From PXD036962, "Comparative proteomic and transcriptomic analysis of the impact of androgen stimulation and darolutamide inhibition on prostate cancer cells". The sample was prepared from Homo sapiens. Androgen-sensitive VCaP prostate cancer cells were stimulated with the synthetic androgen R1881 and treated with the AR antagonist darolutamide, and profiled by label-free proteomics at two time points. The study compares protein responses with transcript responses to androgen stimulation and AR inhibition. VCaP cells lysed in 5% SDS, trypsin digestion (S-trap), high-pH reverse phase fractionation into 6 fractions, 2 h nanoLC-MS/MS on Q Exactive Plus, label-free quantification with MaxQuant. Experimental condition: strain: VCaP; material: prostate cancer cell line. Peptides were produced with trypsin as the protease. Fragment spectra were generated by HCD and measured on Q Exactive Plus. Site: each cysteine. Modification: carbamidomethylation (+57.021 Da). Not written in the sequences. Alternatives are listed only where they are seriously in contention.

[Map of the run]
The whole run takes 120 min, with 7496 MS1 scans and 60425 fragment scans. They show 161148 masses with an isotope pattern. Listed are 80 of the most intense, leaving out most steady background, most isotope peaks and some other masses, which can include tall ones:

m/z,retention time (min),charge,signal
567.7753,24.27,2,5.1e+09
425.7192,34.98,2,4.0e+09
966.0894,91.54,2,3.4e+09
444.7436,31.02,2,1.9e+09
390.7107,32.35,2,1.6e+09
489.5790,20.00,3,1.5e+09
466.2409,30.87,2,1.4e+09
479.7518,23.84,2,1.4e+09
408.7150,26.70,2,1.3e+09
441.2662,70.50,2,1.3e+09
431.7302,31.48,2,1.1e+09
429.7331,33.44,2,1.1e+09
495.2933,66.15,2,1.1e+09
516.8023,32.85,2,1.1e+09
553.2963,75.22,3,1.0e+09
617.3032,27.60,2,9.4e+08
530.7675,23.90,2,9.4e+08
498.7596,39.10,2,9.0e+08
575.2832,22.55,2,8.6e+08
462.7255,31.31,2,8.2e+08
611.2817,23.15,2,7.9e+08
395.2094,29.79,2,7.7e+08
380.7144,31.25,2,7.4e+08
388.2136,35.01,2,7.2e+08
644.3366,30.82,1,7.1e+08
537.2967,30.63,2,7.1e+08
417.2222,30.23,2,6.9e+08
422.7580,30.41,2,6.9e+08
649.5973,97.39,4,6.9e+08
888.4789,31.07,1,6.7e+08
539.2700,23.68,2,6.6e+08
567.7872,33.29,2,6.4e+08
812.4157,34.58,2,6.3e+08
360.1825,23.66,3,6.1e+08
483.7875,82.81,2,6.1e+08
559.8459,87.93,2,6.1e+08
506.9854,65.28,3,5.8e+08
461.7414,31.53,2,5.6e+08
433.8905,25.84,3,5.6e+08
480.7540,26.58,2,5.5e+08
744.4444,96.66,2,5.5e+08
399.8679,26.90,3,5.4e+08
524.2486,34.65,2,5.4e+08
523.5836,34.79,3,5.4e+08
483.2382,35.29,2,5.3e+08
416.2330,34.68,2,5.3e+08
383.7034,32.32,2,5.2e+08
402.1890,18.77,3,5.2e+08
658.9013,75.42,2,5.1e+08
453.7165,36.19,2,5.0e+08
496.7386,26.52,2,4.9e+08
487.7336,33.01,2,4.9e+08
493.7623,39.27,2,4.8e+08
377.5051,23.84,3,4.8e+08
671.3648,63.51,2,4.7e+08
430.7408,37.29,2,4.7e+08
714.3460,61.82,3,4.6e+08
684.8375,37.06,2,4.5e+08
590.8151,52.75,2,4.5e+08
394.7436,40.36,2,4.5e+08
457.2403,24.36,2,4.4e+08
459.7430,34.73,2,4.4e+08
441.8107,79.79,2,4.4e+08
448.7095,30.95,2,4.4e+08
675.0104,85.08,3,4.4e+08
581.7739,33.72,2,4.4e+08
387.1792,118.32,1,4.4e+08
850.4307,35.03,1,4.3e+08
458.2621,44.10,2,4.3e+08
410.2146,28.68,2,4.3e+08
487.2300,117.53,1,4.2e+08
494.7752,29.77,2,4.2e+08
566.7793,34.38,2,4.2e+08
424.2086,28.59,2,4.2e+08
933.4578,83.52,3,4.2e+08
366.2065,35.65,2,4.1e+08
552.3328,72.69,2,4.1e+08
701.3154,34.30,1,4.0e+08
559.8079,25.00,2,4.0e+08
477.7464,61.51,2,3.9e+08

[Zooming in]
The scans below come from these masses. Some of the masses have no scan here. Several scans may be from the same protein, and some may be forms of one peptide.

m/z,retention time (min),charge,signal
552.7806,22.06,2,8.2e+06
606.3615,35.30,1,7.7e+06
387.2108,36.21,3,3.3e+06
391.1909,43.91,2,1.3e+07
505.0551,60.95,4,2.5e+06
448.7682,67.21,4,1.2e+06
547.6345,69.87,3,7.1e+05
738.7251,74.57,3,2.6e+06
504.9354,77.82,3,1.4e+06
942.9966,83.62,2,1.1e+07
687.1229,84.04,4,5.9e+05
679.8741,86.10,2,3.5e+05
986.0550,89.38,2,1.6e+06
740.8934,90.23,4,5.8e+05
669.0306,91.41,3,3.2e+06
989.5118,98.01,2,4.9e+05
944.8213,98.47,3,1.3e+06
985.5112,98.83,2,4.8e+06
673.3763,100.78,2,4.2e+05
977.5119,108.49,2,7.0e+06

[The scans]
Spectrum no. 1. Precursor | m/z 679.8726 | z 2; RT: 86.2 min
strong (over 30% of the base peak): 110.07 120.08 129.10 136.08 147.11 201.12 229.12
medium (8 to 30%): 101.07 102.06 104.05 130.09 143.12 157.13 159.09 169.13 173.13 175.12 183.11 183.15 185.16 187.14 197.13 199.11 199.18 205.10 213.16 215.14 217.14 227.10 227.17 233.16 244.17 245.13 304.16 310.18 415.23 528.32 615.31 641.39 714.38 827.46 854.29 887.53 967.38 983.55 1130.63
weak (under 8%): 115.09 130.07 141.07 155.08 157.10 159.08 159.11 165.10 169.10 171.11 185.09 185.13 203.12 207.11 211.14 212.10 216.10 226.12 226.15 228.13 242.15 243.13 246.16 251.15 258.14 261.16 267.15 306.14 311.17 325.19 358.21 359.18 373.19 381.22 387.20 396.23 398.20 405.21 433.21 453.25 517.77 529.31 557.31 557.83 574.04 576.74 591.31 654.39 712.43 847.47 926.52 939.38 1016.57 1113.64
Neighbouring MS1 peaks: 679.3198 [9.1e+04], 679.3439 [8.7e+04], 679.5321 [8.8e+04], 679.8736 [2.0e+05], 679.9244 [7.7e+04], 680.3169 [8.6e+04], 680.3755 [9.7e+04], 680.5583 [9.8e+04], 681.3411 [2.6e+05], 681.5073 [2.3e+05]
Fragment matches: 120.08 -> F immonium, 136.08 -> Y immonium, 129.10 -> y1-H2O+, 201.12 -> a2+, 229.12 -> b2+, 147.11 -> y1+, 827.46 -> y7+, 130.09 -> y1-NH3+, 615.31 -> y5+, 102.06 -> E immonium, 983.55 -> y9+, 1130.63 -> y10+, 714.38 -> y6+, 304.16 -> int(FGV), 310.18 -> y2+, 405.21 -> a4+, 557.31 -> y10-NH3++, 306.14 -> int(SFA), 381.22 -> y3+, 926.52 -> y8+, 433.21 -> b4+
Potential peptides:
- VEFGVLVSFAYK | very strong

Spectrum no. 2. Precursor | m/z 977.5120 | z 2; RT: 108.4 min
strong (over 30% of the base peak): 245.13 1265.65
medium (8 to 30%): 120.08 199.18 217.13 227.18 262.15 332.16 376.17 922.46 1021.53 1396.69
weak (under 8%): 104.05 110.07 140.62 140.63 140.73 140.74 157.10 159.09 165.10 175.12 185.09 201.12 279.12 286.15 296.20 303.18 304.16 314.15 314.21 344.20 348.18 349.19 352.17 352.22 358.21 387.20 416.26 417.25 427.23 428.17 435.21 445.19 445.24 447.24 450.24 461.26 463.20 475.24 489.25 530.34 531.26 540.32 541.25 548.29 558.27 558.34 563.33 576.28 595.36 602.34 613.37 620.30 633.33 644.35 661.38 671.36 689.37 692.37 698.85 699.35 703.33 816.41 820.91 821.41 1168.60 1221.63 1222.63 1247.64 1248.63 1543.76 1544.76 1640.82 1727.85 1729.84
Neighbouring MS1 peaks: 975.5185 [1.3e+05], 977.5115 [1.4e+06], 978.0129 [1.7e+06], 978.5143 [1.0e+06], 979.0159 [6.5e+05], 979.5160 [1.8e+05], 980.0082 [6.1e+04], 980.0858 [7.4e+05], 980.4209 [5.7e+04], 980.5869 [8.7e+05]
Fragment matches: 1265.65 -> y10+, 245.13 -> int(PF), 332.16 -> int(SPF), 217.13 -> int(PF-CO), 922.46 -> y7+, 120.08 -> F immonium, 376.17 -> int(PFM), 227.18 -> b2+, 199.18 -> a2+, 1396.69 -> y11+, 1021.53 -> y8+, 1168.60 -> y9+, 1640.82 -> y13+, 314.15 -> int(SPF-H2O), 692.37 -> y5+, 821.41 -> y6+, 563.33 -> y4+, 185.09 -> int(SP), 633.33 -> y10++, 463.20 -> int(SPFM), 576.28 -> y9-NH3++, 1544.76 -> y12+ isotope, 450.24 -> y3+, 175.12 -> y1+, 1543.76 -> y12+, 314.21 -> b3+, 445.24 -> int(LSPF), 344.20 -> int(PFV), 157.10 -> int(SP-CO), 671.36 -> b6-H2O+, 201.12 -> int(LS), 699.35 -> y11++ isotope, 1248.63 -> y10-NH3+, 1727.85 -> y14+, 104.05 -> M immonium, 698.85 -> y11++, 689.37 -> b6+, 303.18 -> y2+, 703.33 -> int(PFVTEE), 286.15 -> y2-NH3+, 661.38 -> a6+, 1247.64 -> y10-H2O+, 279.12 -> int(FM), 820.91 -> y13++, 296.20 -> b3-H2O+, 540.32 -> b5-H2O+, 475.24 -> int(MPFV)
Potential peptides:
- LLSPFMPFVTEELFQR | very strong

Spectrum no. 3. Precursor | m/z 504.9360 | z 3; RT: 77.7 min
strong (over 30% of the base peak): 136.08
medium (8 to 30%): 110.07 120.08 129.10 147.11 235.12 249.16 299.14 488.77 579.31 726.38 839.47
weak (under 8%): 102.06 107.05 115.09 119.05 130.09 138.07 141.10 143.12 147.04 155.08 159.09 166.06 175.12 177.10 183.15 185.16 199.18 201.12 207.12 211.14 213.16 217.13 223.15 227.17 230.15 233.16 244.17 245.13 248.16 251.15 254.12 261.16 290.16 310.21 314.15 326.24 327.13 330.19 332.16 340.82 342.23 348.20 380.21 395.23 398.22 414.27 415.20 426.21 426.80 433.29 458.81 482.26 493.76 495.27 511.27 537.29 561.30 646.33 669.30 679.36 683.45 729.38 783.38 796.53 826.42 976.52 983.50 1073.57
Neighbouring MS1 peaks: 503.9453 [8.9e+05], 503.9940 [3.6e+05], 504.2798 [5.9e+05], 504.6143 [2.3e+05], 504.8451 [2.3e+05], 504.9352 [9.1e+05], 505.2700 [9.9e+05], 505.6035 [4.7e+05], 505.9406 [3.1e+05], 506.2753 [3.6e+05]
Fragment matches: 136.08 -> Y immonium, 235.12 -> int(PH), 120.08 -> F immonium, 579.31 -> y5+, 299.14 -> a2+, 110.07 -> H immonium, 726.38 -> y6+, 839.47 -> y7+, 488.77 -> y8++, 129.10 -> y1-H2O+, 147.11 -> y1+, 537.29 -> y9++, 130.09 -> y1-NH3+, 248.16 -> y2+, 251.15 -> int(HL), 348.20 -> int(LPH), 207.12 -> int(PH-CO), 183.15 -> int(LP-CO), 327.13 -> b2+, 223.15 -> int(HL-CO), 1073.57 -> y9+, 495.27 -> int(PHLF), 976.52 -> y8+, 398.22 -> int(HLF), 211.14 -> int(LP), 482.26 -> y4+, 395.23 -> y3+, 230.15 -> y2-H2O+, 217.13 -> int(FP-CO), 561.30 -> y5-H2O+, 314.15 -> int(FPS-H2O), 233.16 -> int(LF-CO), 261.16 -> int(LF), 290.16 -> y5++, 679.36 -> int(PHLFPS), 511.27 -> int(YLPH), 332.16 -> int(FPS), 245.13 -> int(FP)
Potential peptides:
- YYLPHLFPSFTK | very strong

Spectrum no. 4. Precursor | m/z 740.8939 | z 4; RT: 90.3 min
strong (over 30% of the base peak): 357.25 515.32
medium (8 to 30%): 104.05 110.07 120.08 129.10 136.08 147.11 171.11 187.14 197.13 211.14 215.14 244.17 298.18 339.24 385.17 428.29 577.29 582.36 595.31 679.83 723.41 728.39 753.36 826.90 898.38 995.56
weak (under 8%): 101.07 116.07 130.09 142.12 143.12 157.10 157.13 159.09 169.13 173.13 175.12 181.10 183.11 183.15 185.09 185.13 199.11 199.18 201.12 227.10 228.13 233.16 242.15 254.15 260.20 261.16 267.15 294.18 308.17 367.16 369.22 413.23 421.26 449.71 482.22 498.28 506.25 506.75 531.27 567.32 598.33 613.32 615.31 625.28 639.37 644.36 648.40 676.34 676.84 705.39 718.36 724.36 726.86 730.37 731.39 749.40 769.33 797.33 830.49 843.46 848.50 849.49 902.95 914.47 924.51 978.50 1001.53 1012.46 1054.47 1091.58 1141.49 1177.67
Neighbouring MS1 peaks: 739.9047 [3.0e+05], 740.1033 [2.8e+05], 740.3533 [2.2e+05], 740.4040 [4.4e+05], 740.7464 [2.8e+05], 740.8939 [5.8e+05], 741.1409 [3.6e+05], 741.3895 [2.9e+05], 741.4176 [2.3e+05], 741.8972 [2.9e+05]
Fragment matches: 120.08 -> F immonium, 129.10 -> y1-H2O+, 147.11 -> y1+, 728.39 -> b7+, 679.83 -> y13++, 995.56 -> b10+, 244.17 -> y2+, 826.90 -> y15++, 753.36 -> y14++, 130.09 -> y1-NH3+, 924.51 -> b9+, 413.23 -> b8++, 1177.67 -> b12-H2O+, 1001.53 -> y9+, 730.37 -> y6+, 615.31 -> b6+, 498.28 -> b10++, 843.46 -> y7+, 598.33 -> b12++, 914.47 -> b18-NH3++
Potential peptides:
- KGNSLDIPVAVTIFFGANDSALKDENPK | very strong

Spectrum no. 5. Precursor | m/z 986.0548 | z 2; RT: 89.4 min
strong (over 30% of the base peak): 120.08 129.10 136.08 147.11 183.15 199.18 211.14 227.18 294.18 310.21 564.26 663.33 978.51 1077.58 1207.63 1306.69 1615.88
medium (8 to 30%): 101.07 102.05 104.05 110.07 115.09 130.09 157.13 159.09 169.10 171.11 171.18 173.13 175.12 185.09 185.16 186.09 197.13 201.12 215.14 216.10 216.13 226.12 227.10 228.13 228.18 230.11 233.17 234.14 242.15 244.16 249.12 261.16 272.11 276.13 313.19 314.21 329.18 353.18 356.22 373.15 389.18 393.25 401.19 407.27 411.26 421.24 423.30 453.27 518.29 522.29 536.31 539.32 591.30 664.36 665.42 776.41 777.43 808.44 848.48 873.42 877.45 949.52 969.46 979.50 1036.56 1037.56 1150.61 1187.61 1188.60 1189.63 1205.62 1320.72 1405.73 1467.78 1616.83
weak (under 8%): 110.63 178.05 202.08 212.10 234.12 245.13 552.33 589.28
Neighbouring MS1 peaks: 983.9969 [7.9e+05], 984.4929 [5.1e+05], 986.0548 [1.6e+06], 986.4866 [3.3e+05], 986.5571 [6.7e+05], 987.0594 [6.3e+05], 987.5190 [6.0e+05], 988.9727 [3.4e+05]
Fragment matches: 1306.69 -> y12+, 199.18 -> a2+, 978.51 -> y9+, 227.18 -> b2+, 129.10 -> y1-H2O+, 310.21 -> int(PLV), 147.11 -> y1+, 663.33 -> y6+, 1077.58 -> y10+, 564.26 -> y5+, 1615.88 -> y15+, 1205.62 -> y11+, 877.45 -> y8+, 776.41 -> y7+, 411.26 -> int(PLVT), 130.09 -> y1-NH3+, 234.14 -> y2+, 101.07 -> Q immonium, 1405.73 -> y13+, 1188.60 -> y11-NH3+, 539.32 -> int(PLVTQ), 356.22 -> b3+, 665.42 -> b6+, 808.44 -> y15++, 329.18 -> int(VTQ), 1187.61 -> y11-H2O+, 453.27 -> b4+, 102.05 -> E immonium, 314.21 -> int(LVT), 216.13 -> y2-H2O+
Potential peptides:
- LLEPLVTQVTTLVNTN[Deamidated]SK | moderate
- LLEPLVTQVTTLVN[Deamidated]TNSK | very weak

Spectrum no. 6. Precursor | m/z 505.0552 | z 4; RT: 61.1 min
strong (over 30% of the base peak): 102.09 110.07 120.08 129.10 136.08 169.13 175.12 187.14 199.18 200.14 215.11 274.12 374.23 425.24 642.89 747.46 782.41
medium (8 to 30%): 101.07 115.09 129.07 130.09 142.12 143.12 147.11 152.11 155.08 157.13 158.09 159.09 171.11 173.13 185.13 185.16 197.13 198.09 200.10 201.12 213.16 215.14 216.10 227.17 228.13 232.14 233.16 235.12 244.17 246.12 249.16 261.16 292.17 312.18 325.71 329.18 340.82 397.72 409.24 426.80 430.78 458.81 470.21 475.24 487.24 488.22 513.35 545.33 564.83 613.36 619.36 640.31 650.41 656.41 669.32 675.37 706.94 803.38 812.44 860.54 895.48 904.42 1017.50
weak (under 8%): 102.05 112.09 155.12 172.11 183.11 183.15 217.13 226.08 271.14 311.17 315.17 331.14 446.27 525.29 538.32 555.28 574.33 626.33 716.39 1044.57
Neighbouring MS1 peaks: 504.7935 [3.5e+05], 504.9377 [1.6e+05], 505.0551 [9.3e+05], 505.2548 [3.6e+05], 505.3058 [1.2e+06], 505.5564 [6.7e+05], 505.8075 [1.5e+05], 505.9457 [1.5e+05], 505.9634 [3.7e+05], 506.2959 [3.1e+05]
Fragment matches: 129.10 -> y1-H2O+, 747.46 -> y6+, 110.07 -> H immonium, 136.08 -> Y immonium, 374.23 -> y6++, 187.14 -> a2+, 642.89 -> y11++, 425.24 -> b4-NH3+, 147.11 -> y1+, 197.13 -> b2-H2O+, 325.71 -> y5++, 650.41 -> y5+, 215.14 -> b2+, 513.35 -> y4+, 329.18 -> b3+, 244.17 -> y2+, 430.78 -> y7++, 130.09 -> y1-NH3+, 706.94 -> y12++, 860.54 -> y7+, 716.39 -> b6-NH3+, 311.17 -> b3-H2O+, 112.09 -> R-NH3 immonium, 538.32 -> int(PVLDI)
Potential peptides:
- LTNIYKPVLDIPHLRPK | very strong

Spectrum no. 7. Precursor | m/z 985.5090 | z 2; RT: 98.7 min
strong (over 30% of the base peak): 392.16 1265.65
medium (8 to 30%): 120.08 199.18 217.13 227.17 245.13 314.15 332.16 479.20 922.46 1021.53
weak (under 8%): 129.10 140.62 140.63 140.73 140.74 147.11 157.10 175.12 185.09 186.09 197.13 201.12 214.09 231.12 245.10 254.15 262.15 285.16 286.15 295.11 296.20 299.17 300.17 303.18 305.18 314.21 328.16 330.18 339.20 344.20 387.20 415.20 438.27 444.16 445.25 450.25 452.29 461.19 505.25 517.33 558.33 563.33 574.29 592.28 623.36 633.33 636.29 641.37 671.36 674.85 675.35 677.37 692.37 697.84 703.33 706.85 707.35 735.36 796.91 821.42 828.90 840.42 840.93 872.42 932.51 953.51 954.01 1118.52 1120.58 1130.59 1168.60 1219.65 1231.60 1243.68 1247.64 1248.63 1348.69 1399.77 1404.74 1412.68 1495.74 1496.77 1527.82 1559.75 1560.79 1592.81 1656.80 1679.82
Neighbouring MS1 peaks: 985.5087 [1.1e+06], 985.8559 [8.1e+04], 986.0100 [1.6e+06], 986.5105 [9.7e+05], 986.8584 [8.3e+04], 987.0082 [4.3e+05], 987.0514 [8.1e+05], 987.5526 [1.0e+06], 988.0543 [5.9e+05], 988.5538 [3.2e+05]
Against scan 2, this peptide measures about 15.99 Da heavier. The peaks in common include scan 2's y4+, y5+, y6+, y7+, y8+, y9+, y10+ and y10++. Moved by the same mass, divided by the ion's charge: scan 2's y11+ to 1412.68, y11++ to 706.85, y12+ to 1559.75, y13+ to 1656.80, y13++ to 828.90.
Fragment matches: 1265.65 -> y10+, 392.16 -> int(PFM[Oxidation]), 245.13 -> int(PF), 922.46 -> y7+, 217.13 -> int(PF-CO), 332.16 -> int(SPF), 120.08 -> F immonium, 1021.53 -> y8+, 314.15 -> int(SPF-H2O), 479.20 -> int(SPFM[Oxidation]), 227.17 -> b2+, 199.18 -> a2+, 175.12 -> y1+, 1168.60 -> y9+, 692.37 -> y5+, 1348.69 -> y11-CH4SO+, 796.91 -> y13-CH4SO++, 563.33 -> y4+, 296.20 -> b3-H2O+, 1412.68 -> y11+, 185.09 -> int(SP), 954.01 -> parent-CH4SO++ isotope, 450.25 -> y3+, 314.21 -> b3+, 675.35 -> y5-NH3+, 821.42 -> y6+, 633.33 -> y10++, 1592.81 -> y13-CH4SO+, 707.35 -> y11++ isotope, 840.93 -> y14-CH4SO++ isotope, 953.51 -> parent-CH4SO++, 157.10 -> int(SP-CO), 303.18 -> y2+, 674.85 -> y11-CH4SO++, 706.85 -> y11++, 840.42 -> y14-CH4SO++, 1559.75 -> y12+, 1248.63 -> y10-NH3+, 344.20 -> int(PFV), 641.37 -> b6-CH4SO+, 828.90 -> y13++, 201.12 -> int(LS), 295.11 -> int(FM[Oxidation]), 697.84 -> y11-H2O++, 1247.64 -> y10-H2O+, 286.15 -> y2-NH3+, 574.29 -> int(PFVTE), 445.25 -> int(LSPF), 735.36 -> int(PFM[Oxidation]PFV), 1656.80 -> y13+, 872.42 -> y14++, 703.33 -> int(PFVTEE), 558.33 -> b5+
Potential peptides:
- LLSPFM[Oxidation]PFVTEELFQR | very strong
Probable co-eluting peptide: MVVIGAGVIGVELGSVWQR, charge 2, m/z 985.55; its peaks: 231.12 -> b2+, 330.18 -> b3+, 1130.59 -> y10+, 1243.68 -> y11+, 1399.77 -> y13+, 1527.82 -> y15+

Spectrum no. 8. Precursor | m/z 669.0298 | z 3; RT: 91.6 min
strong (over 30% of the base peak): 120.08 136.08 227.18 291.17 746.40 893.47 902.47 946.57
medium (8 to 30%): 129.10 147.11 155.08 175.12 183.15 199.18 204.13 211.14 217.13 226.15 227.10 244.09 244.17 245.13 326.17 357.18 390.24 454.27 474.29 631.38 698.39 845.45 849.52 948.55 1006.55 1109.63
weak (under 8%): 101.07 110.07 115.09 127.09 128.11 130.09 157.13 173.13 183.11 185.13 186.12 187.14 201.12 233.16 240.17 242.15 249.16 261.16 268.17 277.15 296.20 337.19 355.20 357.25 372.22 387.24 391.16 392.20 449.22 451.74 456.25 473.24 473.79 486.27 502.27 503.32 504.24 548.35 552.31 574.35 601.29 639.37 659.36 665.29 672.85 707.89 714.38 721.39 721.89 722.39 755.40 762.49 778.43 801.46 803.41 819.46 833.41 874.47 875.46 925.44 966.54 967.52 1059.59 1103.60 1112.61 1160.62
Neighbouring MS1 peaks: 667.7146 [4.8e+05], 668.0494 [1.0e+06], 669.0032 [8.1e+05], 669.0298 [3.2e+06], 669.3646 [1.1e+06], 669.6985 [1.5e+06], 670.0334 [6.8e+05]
Fragment matches: 120.08 -> F immonium, 902.47 -> b8+, 893.47 -> y9+, 746.40 -> y8+, 291.17 -> y3+, 698.39 -> b6+, 183.15 -> int(PL-CO), 631.38 -> y7+, 390.24 -> y4+, 129.10 -> y1-H2O+, 454.27 -> b4+, 147.11 -> y1+, 1006.55 -> y10+, 245.13 -> int(PF), 155.08 -> int(GP), 211.14 -> int(PL), 204.13 -> y2+, 217.13 -> int(PF-CO), 845.45 -> b7+, 227.10 -> int(PE), 226.15 -> b2+, 326.17 -> int(PEV), 244.09 -> int(DGA), 357.18 -> int(DGAI), 503.32 -> y5+, 233.16 -> int(LF-CO), 242.15 -> int(GAI), 1112.61 -> b10+, 130.09 -> y1-NH3+, 268.17 -> int(GPL), 1103.60 -> y11+, 449.22 -> int(PFFG), 392.20 -> int(PFF), 601.29 -> int(PLFDGA), 473.24 -> int(EVPF), 659.36 -> int(PFFGPL), 552.31 -> y11++, 157.13 -> int(AI-CO), 875.46 -> y9-H2O+, 261.16 -> int(LF), 127.09 -> int(GP-CO), 451.74 -> b8++, 186.12 -> y2-H2O+, 185.13 -> int(AI), 337.19 -> b3-H2O+, 355.20 -> b3+, 574.35 -> y6+, 372.22 -> y4-H2O+
Potential peptides:
- KPEVPFFGPLFDGAIVSGK | very strong

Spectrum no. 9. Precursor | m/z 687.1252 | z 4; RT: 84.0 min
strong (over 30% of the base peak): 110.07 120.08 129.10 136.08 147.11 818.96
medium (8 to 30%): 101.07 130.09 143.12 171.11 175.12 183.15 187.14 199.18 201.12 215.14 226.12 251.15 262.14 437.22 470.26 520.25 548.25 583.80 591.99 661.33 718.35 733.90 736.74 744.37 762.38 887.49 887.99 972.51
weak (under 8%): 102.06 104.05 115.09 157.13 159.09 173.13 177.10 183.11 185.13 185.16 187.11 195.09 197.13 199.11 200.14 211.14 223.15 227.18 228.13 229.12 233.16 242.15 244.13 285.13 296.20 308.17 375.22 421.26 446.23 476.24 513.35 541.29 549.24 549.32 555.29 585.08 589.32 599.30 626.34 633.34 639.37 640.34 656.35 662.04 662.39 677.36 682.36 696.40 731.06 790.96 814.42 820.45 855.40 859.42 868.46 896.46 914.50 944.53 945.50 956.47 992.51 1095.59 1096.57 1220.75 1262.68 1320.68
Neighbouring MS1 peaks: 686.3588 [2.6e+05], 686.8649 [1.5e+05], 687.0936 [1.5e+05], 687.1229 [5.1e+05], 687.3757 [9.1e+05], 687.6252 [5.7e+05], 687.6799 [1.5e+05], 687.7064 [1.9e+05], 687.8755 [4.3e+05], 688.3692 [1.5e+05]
Fragment matches: 110.07 -> H immonium, 136.08 -> Y immonium, 120.08 -> F immonium, 818.96 -> y14++, 129.10 -> y1-H2O+, 147.11 -> y1+, 130.09 -> y1-NH3+, 762.38 -> b7+, 548.25 -> b5+, 972.51 -> b9+, 262.14 -> y2+, 591.99 -> y15+++, 583.80 -> b11++, 661.33 -> b6+, 887.99 -> y15++ isotope, 744.37 -> b7-H2O+, 520.25 -> a5+, 187.14 -> int(LT-CO), 201.12 -> int(LD-CO), 887.49 -> y15++, 199.18 -> int(IL-CO), 215.14 -> int(LT), 251.15 -> int(LH), 183.15 -> int(PL-CO), 733.90 -> y12++, 736.74 -> b20+++, 143.12 -> int(GI-CO), 171.11 -> int(GI), 101.07 -> Q immonium, 197.13 -> int(LT-H2O), 195.09 -> int(HG), 244.13 -> y2-H2O+, 555.29 -> b10++, 229.12 -> int(LD), 375.22 -> y3+, 1095.59 -> b20-H2O++, 956.47 -> y8+, 211.14 -> int(PL), 223.15 -> int(LH-CO), 421.26 -> int(LHGI), 662.04 -> y17+++, 227.18 -> int(IL), 677.36 -> y11++, 199.11 -> int(TP), 633.34 -> a6+, 640.34 -> b12++, 242.15 -> int(LQ), 102.06 -> E immonium, 308.17 -> int(LHG)
Potential peptides:
- [Gln->pyro-Glu]-QGELHLTPLHGILQLRPSFSYLDK | very strong

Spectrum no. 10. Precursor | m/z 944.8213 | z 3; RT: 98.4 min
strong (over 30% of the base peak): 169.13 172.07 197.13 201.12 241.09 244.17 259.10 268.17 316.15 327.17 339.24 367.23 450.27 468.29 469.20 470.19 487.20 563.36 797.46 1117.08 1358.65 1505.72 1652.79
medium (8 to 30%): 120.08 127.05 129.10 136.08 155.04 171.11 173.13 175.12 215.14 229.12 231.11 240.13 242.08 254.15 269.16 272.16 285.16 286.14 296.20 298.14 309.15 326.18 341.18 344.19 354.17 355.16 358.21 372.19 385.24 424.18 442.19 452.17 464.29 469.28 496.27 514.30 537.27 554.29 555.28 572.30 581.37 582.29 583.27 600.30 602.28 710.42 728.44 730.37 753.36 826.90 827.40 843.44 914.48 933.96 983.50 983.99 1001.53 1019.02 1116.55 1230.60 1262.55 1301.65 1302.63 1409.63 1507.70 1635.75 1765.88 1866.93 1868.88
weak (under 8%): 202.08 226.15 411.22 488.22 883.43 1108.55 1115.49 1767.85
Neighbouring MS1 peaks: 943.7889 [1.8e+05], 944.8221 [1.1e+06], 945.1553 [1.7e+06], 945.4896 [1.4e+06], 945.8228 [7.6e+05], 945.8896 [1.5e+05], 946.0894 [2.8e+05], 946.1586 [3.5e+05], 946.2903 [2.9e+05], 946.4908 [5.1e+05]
Relative to scan 4, this peptide measures about 128.10 Da lighter. Shared peaks include that scan's y2+, y6+, y9+, y14++ and y15++. Shifted by that mass: that scan's b7+ to 600.30 (b6+ here).
Fragment matches: 268.17 -> int(PVA), 367.23 -> int(PVAV), 1358.65 -> y13+, 259.10 -> b3+, 241.09 -> b3-H2O+, 1505.72 -> y14+, 1117.08 -> y21++, 1652.79 -> y15+, 197.13 -> int(PV), 172.07 -> b2+, 316.15 -> int(SLD), 244.17 -> y2+, 469.20 -> b5-H2O+, 470.19 -> b5-NH3+, 201.12 -> int(SL), 169.13 -> int(PV-CO), 1001.53 -> y9+, 120.08 -> F immonium, 1866.93 -> y17+, 355.16 -> b4-NH3+, 583.27 -> b6-NH3+, 730.37 -> y6+, 354.17 -> b4-H2O+, 600.30 -> b6+, 1230.60 -> y11+, 173.13 -> int(SL-CO), 581.37 -> int(PVAVTI), 602.28 -> y5+, 1019.02 -> y19++, 129.10 -> y1-H2O+, 827.40 -> y15++ isotope, 1765.88 -> y16+, 1301.65 -> y12+, 582.29 -> b6-H2O+, 254.15 -> int(AVT-H2O), 826.90 -> y15++, 372.19 -> b4+, 933.96 -> y17++, 341.18 -> y3-NH3+, 358.21 -> y3+, 171.11 -> int(VA), 272.16 -> int(AVT), 155.04 -> b2-NH3+, 229.12 -> int(LD), 1116.55 -> y10+, 753.36 -> y14++, 983.50 -> y18++, 344.19 -> a4+, 215.14 -> int(TI), 572.30 -> a6+, 298.14 -> int(SLD-H2O), 242.08 -> b3-NH3+, 385.24 -> int(AVTI), 1635.75 -> y15-NH3+, 231.11 -> a3+, 202.08 -> int(NS), 883.43 -> y16++, 226.15 -> y2-H2O+
Potential peptides:
- GNSLDIPVAVTIFFGANDSALKDENPK | very strong

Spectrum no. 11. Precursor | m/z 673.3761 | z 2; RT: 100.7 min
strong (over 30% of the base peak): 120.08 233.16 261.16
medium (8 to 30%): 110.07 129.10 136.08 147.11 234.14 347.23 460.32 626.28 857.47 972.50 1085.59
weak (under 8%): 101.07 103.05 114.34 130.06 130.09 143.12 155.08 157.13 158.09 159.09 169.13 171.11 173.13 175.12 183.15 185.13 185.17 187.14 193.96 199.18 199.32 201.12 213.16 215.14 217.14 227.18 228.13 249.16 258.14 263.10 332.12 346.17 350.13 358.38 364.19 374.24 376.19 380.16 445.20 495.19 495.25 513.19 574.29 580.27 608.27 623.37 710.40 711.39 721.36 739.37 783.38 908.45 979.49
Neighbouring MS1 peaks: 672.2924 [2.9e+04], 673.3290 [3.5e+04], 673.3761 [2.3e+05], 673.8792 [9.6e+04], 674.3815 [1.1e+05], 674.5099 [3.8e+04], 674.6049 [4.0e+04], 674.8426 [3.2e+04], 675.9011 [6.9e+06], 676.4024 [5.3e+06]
Fragment matches: 120.08 -> F immonium, 233.16 -> a2+, 261.16 -> b2+, 972.50 -> y8+, 1085.59 -> y9+, 136.08 -> Y immonium, 129.10 -> y1-H2O+, 857.47 -> y7+, 460.32 -> y4+, 234.14 -> y2+, 347.23 -> y3+, 147.11 -> y1+, 623.37 -> y5+, 201.12 -> int(LS), 364.19 -> int(SYL), 199.18 -> int(LI-CO), 710.40 -> y6+, 130.09 -> y1-NH3+, 227.18 -> int(LI), 376.19 -> int(IDF), 513.19 -> int(DFSY), 350.13 -> int(DFS), 374.24 -> b3+, 263.10 -> int(DF), 173.13 -> int(LS-CO), 346.17 -> int(SYL-H2O), 332.12 -> int(DFS-H2O)
Potential peptides:
- FLIDFSYLLSK | very strong

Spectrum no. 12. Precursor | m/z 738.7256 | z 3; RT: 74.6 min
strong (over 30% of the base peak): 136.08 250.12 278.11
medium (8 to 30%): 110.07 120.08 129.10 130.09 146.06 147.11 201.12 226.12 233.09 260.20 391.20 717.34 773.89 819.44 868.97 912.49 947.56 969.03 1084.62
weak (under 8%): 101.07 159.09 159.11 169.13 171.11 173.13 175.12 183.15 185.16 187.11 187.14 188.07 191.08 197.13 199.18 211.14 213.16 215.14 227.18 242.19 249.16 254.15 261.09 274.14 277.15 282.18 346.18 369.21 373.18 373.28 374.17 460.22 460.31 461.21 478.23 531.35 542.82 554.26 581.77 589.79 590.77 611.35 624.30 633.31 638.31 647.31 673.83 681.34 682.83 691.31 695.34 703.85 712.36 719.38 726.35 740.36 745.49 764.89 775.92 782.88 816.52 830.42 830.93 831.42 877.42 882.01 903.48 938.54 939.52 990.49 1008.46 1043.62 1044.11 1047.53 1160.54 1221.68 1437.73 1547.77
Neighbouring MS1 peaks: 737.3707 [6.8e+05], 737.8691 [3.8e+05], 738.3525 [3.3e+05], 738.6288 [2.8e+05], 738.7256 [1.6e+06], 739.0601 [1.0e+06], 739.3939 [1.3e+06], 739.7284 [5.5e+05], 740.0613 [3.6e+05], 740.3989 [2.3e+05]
Fragment matches: 250.12 -> a2+, 136.08 -> Y immonium, 278.11 -> b2+, 391.20 -> b3+, 912.49 -> y17++, 819.44 -> y15++, 260.20 -> y2+, 147.11 -> y1+, 129.10 -> y1-H2O+, 969.03 -> y18++, 110.07 -> H immonium, 1084.62 -> y10+, 130.09 -> y1-NH3+, 947.56 -> y9+, 201.12 -> int(LS), 868.97 -> y16++, 460.31 -> y4+, 173.13 -> int(LS-CO), 1221.68 -> y11+, 816.52 -> y8+, 719.38 -> y13++, 611.35 -> y11++, 199.18 -> int(II-CO), 374.17 -> b3-NH3+, 187.14 -> y3++, 373.18 -> b3-H2O+, 531.35 -> y5+, 249.16 -> int(YL-CO), 460.22 -> b4-H2O+, 159.11 -> int(SV-CO), 775.92 -> y14++, 261.09 -> b2-NH3+, 187.11 -> int(SV), 745.49 -> y7+, 242.19 -> y2-H2O+, 197.13 -> int(TL-H2O), 373.28 -> y3+, 903.48 -> y17-H2O++, 215.14 -> int(TL), 461.21 -> b4-NH3+, 227.18 -> int(II), 542.82 -> y10++, 691.31 -> b12-NH3++, 277.15 -> int(YL), 478.23 -> b4+, 274.14 -> int(SVS)
Potential peptides:
- NYLSVSLSEHHMATLASIIK | very strong

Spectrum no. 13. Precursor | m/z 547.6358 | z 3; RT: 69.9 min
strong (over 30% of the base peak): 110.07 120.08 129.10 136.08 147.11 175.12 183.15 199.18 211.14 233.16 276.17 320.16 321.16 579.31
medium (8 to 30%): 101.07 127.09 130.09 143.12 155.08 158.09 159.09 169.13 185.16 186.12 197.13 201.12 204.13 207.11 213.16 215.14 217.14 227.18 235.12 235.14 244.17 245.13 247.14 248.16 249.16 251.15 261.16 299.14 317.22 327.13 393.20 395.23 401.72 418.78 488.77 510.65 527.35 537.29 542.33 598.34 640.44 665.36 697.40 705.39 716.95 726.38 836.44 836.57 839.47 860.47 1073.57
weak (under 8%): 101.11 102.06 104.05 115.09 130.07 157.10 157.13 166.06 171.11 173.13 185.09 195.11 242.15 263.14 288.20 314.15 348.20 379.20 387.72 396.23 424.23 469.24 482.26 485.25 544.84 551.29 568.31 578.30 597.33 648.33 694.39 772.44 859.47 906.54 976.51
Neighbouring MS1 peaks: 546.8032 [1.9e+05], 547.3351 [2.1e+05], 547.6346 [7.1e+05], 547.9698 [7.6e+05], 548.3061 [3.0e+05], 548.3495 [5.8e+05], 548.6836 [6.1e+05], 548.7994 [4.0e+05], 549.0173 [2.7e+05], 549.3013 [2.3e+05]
Relative to scan 3, this peptide measures about 128.10 Da heavier. The peaks in common include that scan's y4+, y5+, y6+, y7+, y8+, y8++, y9+ and y9++.
Fragment matches: 129.10 -> y1-H2O+, 120.08 -> F immonium, 110.07 -> H immonium, 136.08 -> Y immonium, 147.11 -> y1+, 579.31 -> y5+, 130.09 -> y1-NH3+, 726.38 -> y6+, 839.47 -> y7+, 537.29 -> y9++, 248.16 -> y2+, 1073.57 -> y9+, 395.23 -> y3+, 488.77 -> y8++, 401.72 -> b6++, 665.36 -> b5+, 393.20 -> b6-NH3++, 482.26 -> y4+, 568.31 -> b4+, 101.11 -> a1+, 648.33 -> b5-NH3+, 396.23 -> y10+++, 348.20 -> int(LPH), 976.51 -> y8+, 551.29 -> b4-NH3+
Potential peptides:
- KYYLPHLFPSFTK | very strong
Probable co-eluting peptide: YAYVLFYR, charge 2, m/z 547.79; its peaks: 175.12 -> y1+, 485.25 -> y3+, 598.34 -> y4+, 697.40 -> y5+, 860.47 -> y6+

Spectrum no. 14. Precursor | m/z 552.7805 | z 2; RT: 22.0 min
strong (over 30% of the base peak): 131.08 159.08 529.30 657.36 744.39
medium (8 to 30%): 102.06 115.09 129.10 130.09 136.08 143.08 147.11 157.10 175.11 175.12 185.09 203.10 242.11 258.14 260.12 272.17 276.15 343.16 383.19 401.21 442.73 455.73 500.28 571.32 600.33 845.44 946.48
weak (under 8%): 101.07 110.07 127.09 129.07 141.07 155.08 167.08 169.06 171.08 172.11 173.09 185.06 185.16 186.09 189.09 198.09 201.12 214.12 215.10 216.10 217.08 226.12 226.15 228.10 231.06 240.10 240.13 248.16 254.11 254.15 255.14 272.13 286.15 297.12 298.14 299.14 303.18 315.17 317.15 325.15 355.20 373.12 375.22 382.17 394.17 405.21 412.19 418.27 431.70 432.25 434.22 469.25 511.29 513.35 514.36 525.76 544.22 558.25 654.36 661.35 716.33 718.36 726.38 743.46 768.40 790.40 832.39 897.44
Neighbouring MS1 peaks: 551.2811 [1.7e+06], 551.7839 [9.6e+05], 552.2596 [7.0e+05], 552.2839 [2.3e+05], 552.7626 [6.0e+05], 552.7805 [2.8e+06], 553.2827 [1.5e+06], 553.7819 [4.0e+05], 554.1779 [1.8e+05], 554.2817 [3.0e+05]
Fragment matches: 529.30 -> y5+, 744.39 -> y8+, 159.08 -> b2+, 131.08 -> a2+, 657.36 -> y7+, 845.44 -> y9+, 129.10 -> y1-H2O+, 383.19 -> int(PGVE), 185.09 -> int(TT-H2O), 147.11 -> y1+, 130.09 -> y1-NH3+, 258.14 -> y2-H2O+, 242.11 -> b3-H2O+, 203.10 -> int(TT), 276.15 -> y2+, 260.12 -> b3+, 175.11 -> int(TT-CO), 946.48 -> y10+, 600.33 -> y6+, 157.10 -> int(GV), 343.16 -> b4-H2O+, 102.06 -> E immonium, 511.29 -> y5-H2O+, 254.15 -> int(PGV), 155.08 -> int(PG), 173.09 -> int(AT), 101.07 -> int(GA-CO), 375.22 -> y3+, 171.08 -> int(TS-H2O), 432.25 -> y4+, 726.38 -> y8-H2O+, 216.10 -> int(SGA), 558.25 -> b7-H2O+, 198.09 -> int(SGA-H2O), 127.09 -> int(PG-CO), 226.12 -> int(GAP), 141.07 -> b2-H2O+, 129.07 -> int(GA), 189.09 -> int(TS), 317.15 -> int(TSGA)
Potential peptides:
- SATTSGAPGVEK | very strong

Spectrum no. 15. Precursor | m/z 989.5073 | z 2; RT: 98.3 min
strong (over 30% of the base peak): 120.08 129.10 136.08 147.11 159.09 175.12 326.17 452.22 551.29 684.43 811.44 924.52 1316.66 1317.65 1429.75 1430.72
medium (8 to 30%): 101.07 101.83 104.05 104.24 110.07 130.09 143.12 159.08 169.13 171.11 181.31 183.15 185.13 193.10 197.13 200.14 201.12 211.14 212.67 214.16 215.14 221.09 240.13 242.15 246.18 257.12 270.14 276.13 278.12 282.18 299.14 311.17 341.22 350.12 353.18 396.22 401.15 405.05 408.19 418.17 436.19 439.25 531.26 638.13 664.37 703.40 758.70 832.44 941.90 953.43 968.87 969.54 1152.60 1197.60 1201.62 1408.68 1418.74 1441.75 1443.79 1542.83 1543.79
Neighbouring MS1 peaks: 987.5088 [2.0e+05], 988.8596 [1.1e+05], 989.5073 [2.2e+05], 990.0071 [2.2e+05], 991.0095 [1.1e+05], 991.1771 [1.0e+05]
Fragment matches: 136.08 -> Y immonium, 1429.75 -> y12+, 1316.66 -> y11+, 120.08 -> F immonium, 551.29 -> y5+, 452.22 -> y4+, 924.52 -> y8+, 811.44 -> y7+, 175.12 -> y1+, 1201.62 -> y10+, 664.37 -> y6+, 1542.83 -> y13+, 278.12 -> b3+, 221.09 -> b2+, 193.10 -> a2+, 408.19 -> a5+, 436.19 -> b5+, 418.17 -> b5-H2O+, 531.26 -> b6-H2O+
Potential peptides:
- GYGSAILDNYLFIVGGYR | very strong

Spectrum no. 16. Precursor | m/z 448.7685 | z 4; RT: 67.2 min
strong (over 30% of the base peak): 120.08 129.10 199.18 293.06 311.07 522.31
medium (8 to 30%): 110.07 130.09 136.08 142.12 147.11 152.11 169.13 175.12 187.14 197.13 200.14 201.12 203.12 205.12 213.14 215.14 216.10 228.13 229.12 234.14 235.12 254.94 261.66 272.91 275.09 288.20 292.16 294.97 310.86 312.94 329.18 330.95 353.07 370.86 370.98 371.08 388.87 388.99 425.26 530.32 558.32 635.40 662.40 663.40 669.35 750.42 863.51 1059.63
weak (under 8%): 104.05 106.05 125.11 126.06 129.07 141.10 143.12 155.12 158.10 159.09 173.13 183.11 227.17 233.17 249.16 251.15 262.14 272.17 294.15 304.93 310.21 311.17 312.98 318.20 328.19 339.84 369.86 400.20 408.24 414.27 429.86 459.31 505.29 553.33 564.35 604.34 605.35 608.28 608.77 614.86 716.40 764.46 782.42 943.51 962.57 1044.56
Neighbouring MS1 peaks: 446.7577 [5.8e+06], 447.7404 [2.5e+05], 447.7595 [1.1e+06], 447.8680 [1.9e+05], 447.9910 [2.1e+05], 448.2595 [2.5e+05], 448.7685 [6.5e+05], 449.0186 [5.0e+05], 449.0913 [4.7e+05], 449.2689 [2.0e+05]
Against scan 6, the neutral mass is about 225.15 Da lighter. Recurring here: scan 6's b2+ and b3+. Moved by the same mass, divided by the ion's charge: scan 6's y4+ to 288.20 (y2+ here), y5+ to 425.26 (y3+ here), y5++ to 213.14 (y3++ here), y6+ to 522.31 (y4+ here), y6++ to 261.66 (y4++ here).
Fragment matches: 522.31 -> y4+, 261.66 -> y4++, 175.12 -> y1+, 635.40 -> y5+, 187.14 -> a2+, 136.08 -> Y immonium, 425.26 -> y3+, 863.51 -> y7+, 750.42 -> y6+, 197.13 -> b2-H2O+, 1059.63 -> y9+, 530.32 -> y9++, 110.07 -> H immonium, 215.14 -> b2+, 329.18 -> b3+, 213.14 -> y3++, 288.20 -> y2+, 716.40 -> b6-NH3+, 310.21 -> int(PVL), 311.17 -> b3-H2O+, 318.20 -> y5++, 962.57 -> y8+, 505.29 -> y4-NH3+, 408.24 -> y3-NH3+, 328.19 -> int(VLD)
Potential peptides:
- LTNIYKPVLDIPHLR | very strong

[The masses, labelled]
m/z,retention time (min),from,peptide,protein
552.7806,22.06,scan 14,SATTSGAPGVEK,RALGAPA2
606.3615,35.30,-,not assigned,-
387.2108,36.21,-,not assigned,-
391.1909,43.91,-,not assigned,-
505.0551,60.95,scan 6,LTNIYKPVLDIPHLRPK,RALGAPA2
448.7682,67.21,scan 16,LTNIYKPVLDIPHLR,RALGAPA2
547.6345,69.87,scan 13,KYYLPHLFPSFTK,RALGAPA2
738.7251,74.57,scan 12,NYLSVSLSEHHMATLASIIK,UBR4
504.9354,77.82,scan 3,YYLPHLFPSFTK,RALGAPA2
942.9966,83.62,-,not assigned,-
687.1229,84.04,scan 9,[Gln->pyro-Glu]-QGELHLTPLHGILQLRPSFSYLDK,POLR3E
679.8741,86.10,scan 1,VEFGVLVSFAYK,VARS1
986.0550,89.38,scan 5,LLEPLVTQVTTLVNTN[Deamidated]SK (site uncertain),CTNNA1
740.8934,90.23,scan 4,KGNSLDIPVAVTIFFGANDSALKDENPK,IAH1
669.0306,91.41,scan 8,KPEVPFFGPLFDGAIVSGK,RALGAPA2
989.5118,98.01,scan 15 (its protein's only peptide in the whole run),GYGSAILDNYLFIVGGYR,KLHL42 (rests on one peptide)
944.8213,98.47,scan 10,GNSLDIPVAVTIFFGANDSALKDENPK,IAH1
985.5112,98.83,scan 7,LLSPFM[Oxidation]PFVTEELFQR,VARS1
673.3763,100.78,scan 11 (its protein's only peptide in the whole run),FLIDFSYLLSK,KAT6A (rests on one peptide)
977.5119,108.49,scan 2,LLSPFMPFVTEELFQR,VARS1

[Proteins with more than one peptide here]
- Scans 1, 2 and 7: 2 peptides of Valine--tRNA ligase (VARS1, P26640). These scans cover residues 510-521 and 1059-1074 of its 1264 residues.
- Scans 3, 6, 8, 13, 14 and 16: 6 peptides of Ral GTPase-activating protein subunit alpha-2 (RALGAPA2, Q2PPJ7). These scans cover residues 247-276, 713-724 and 1787-1805 of its 1873 residues.
- Scans 4 and 10: 2 peptides of Isoamyl acetate-hydrolyzing esterase 1 homolog (IAH1, Q2TAA2). These scans cover residues 72-99 of its 248 residues.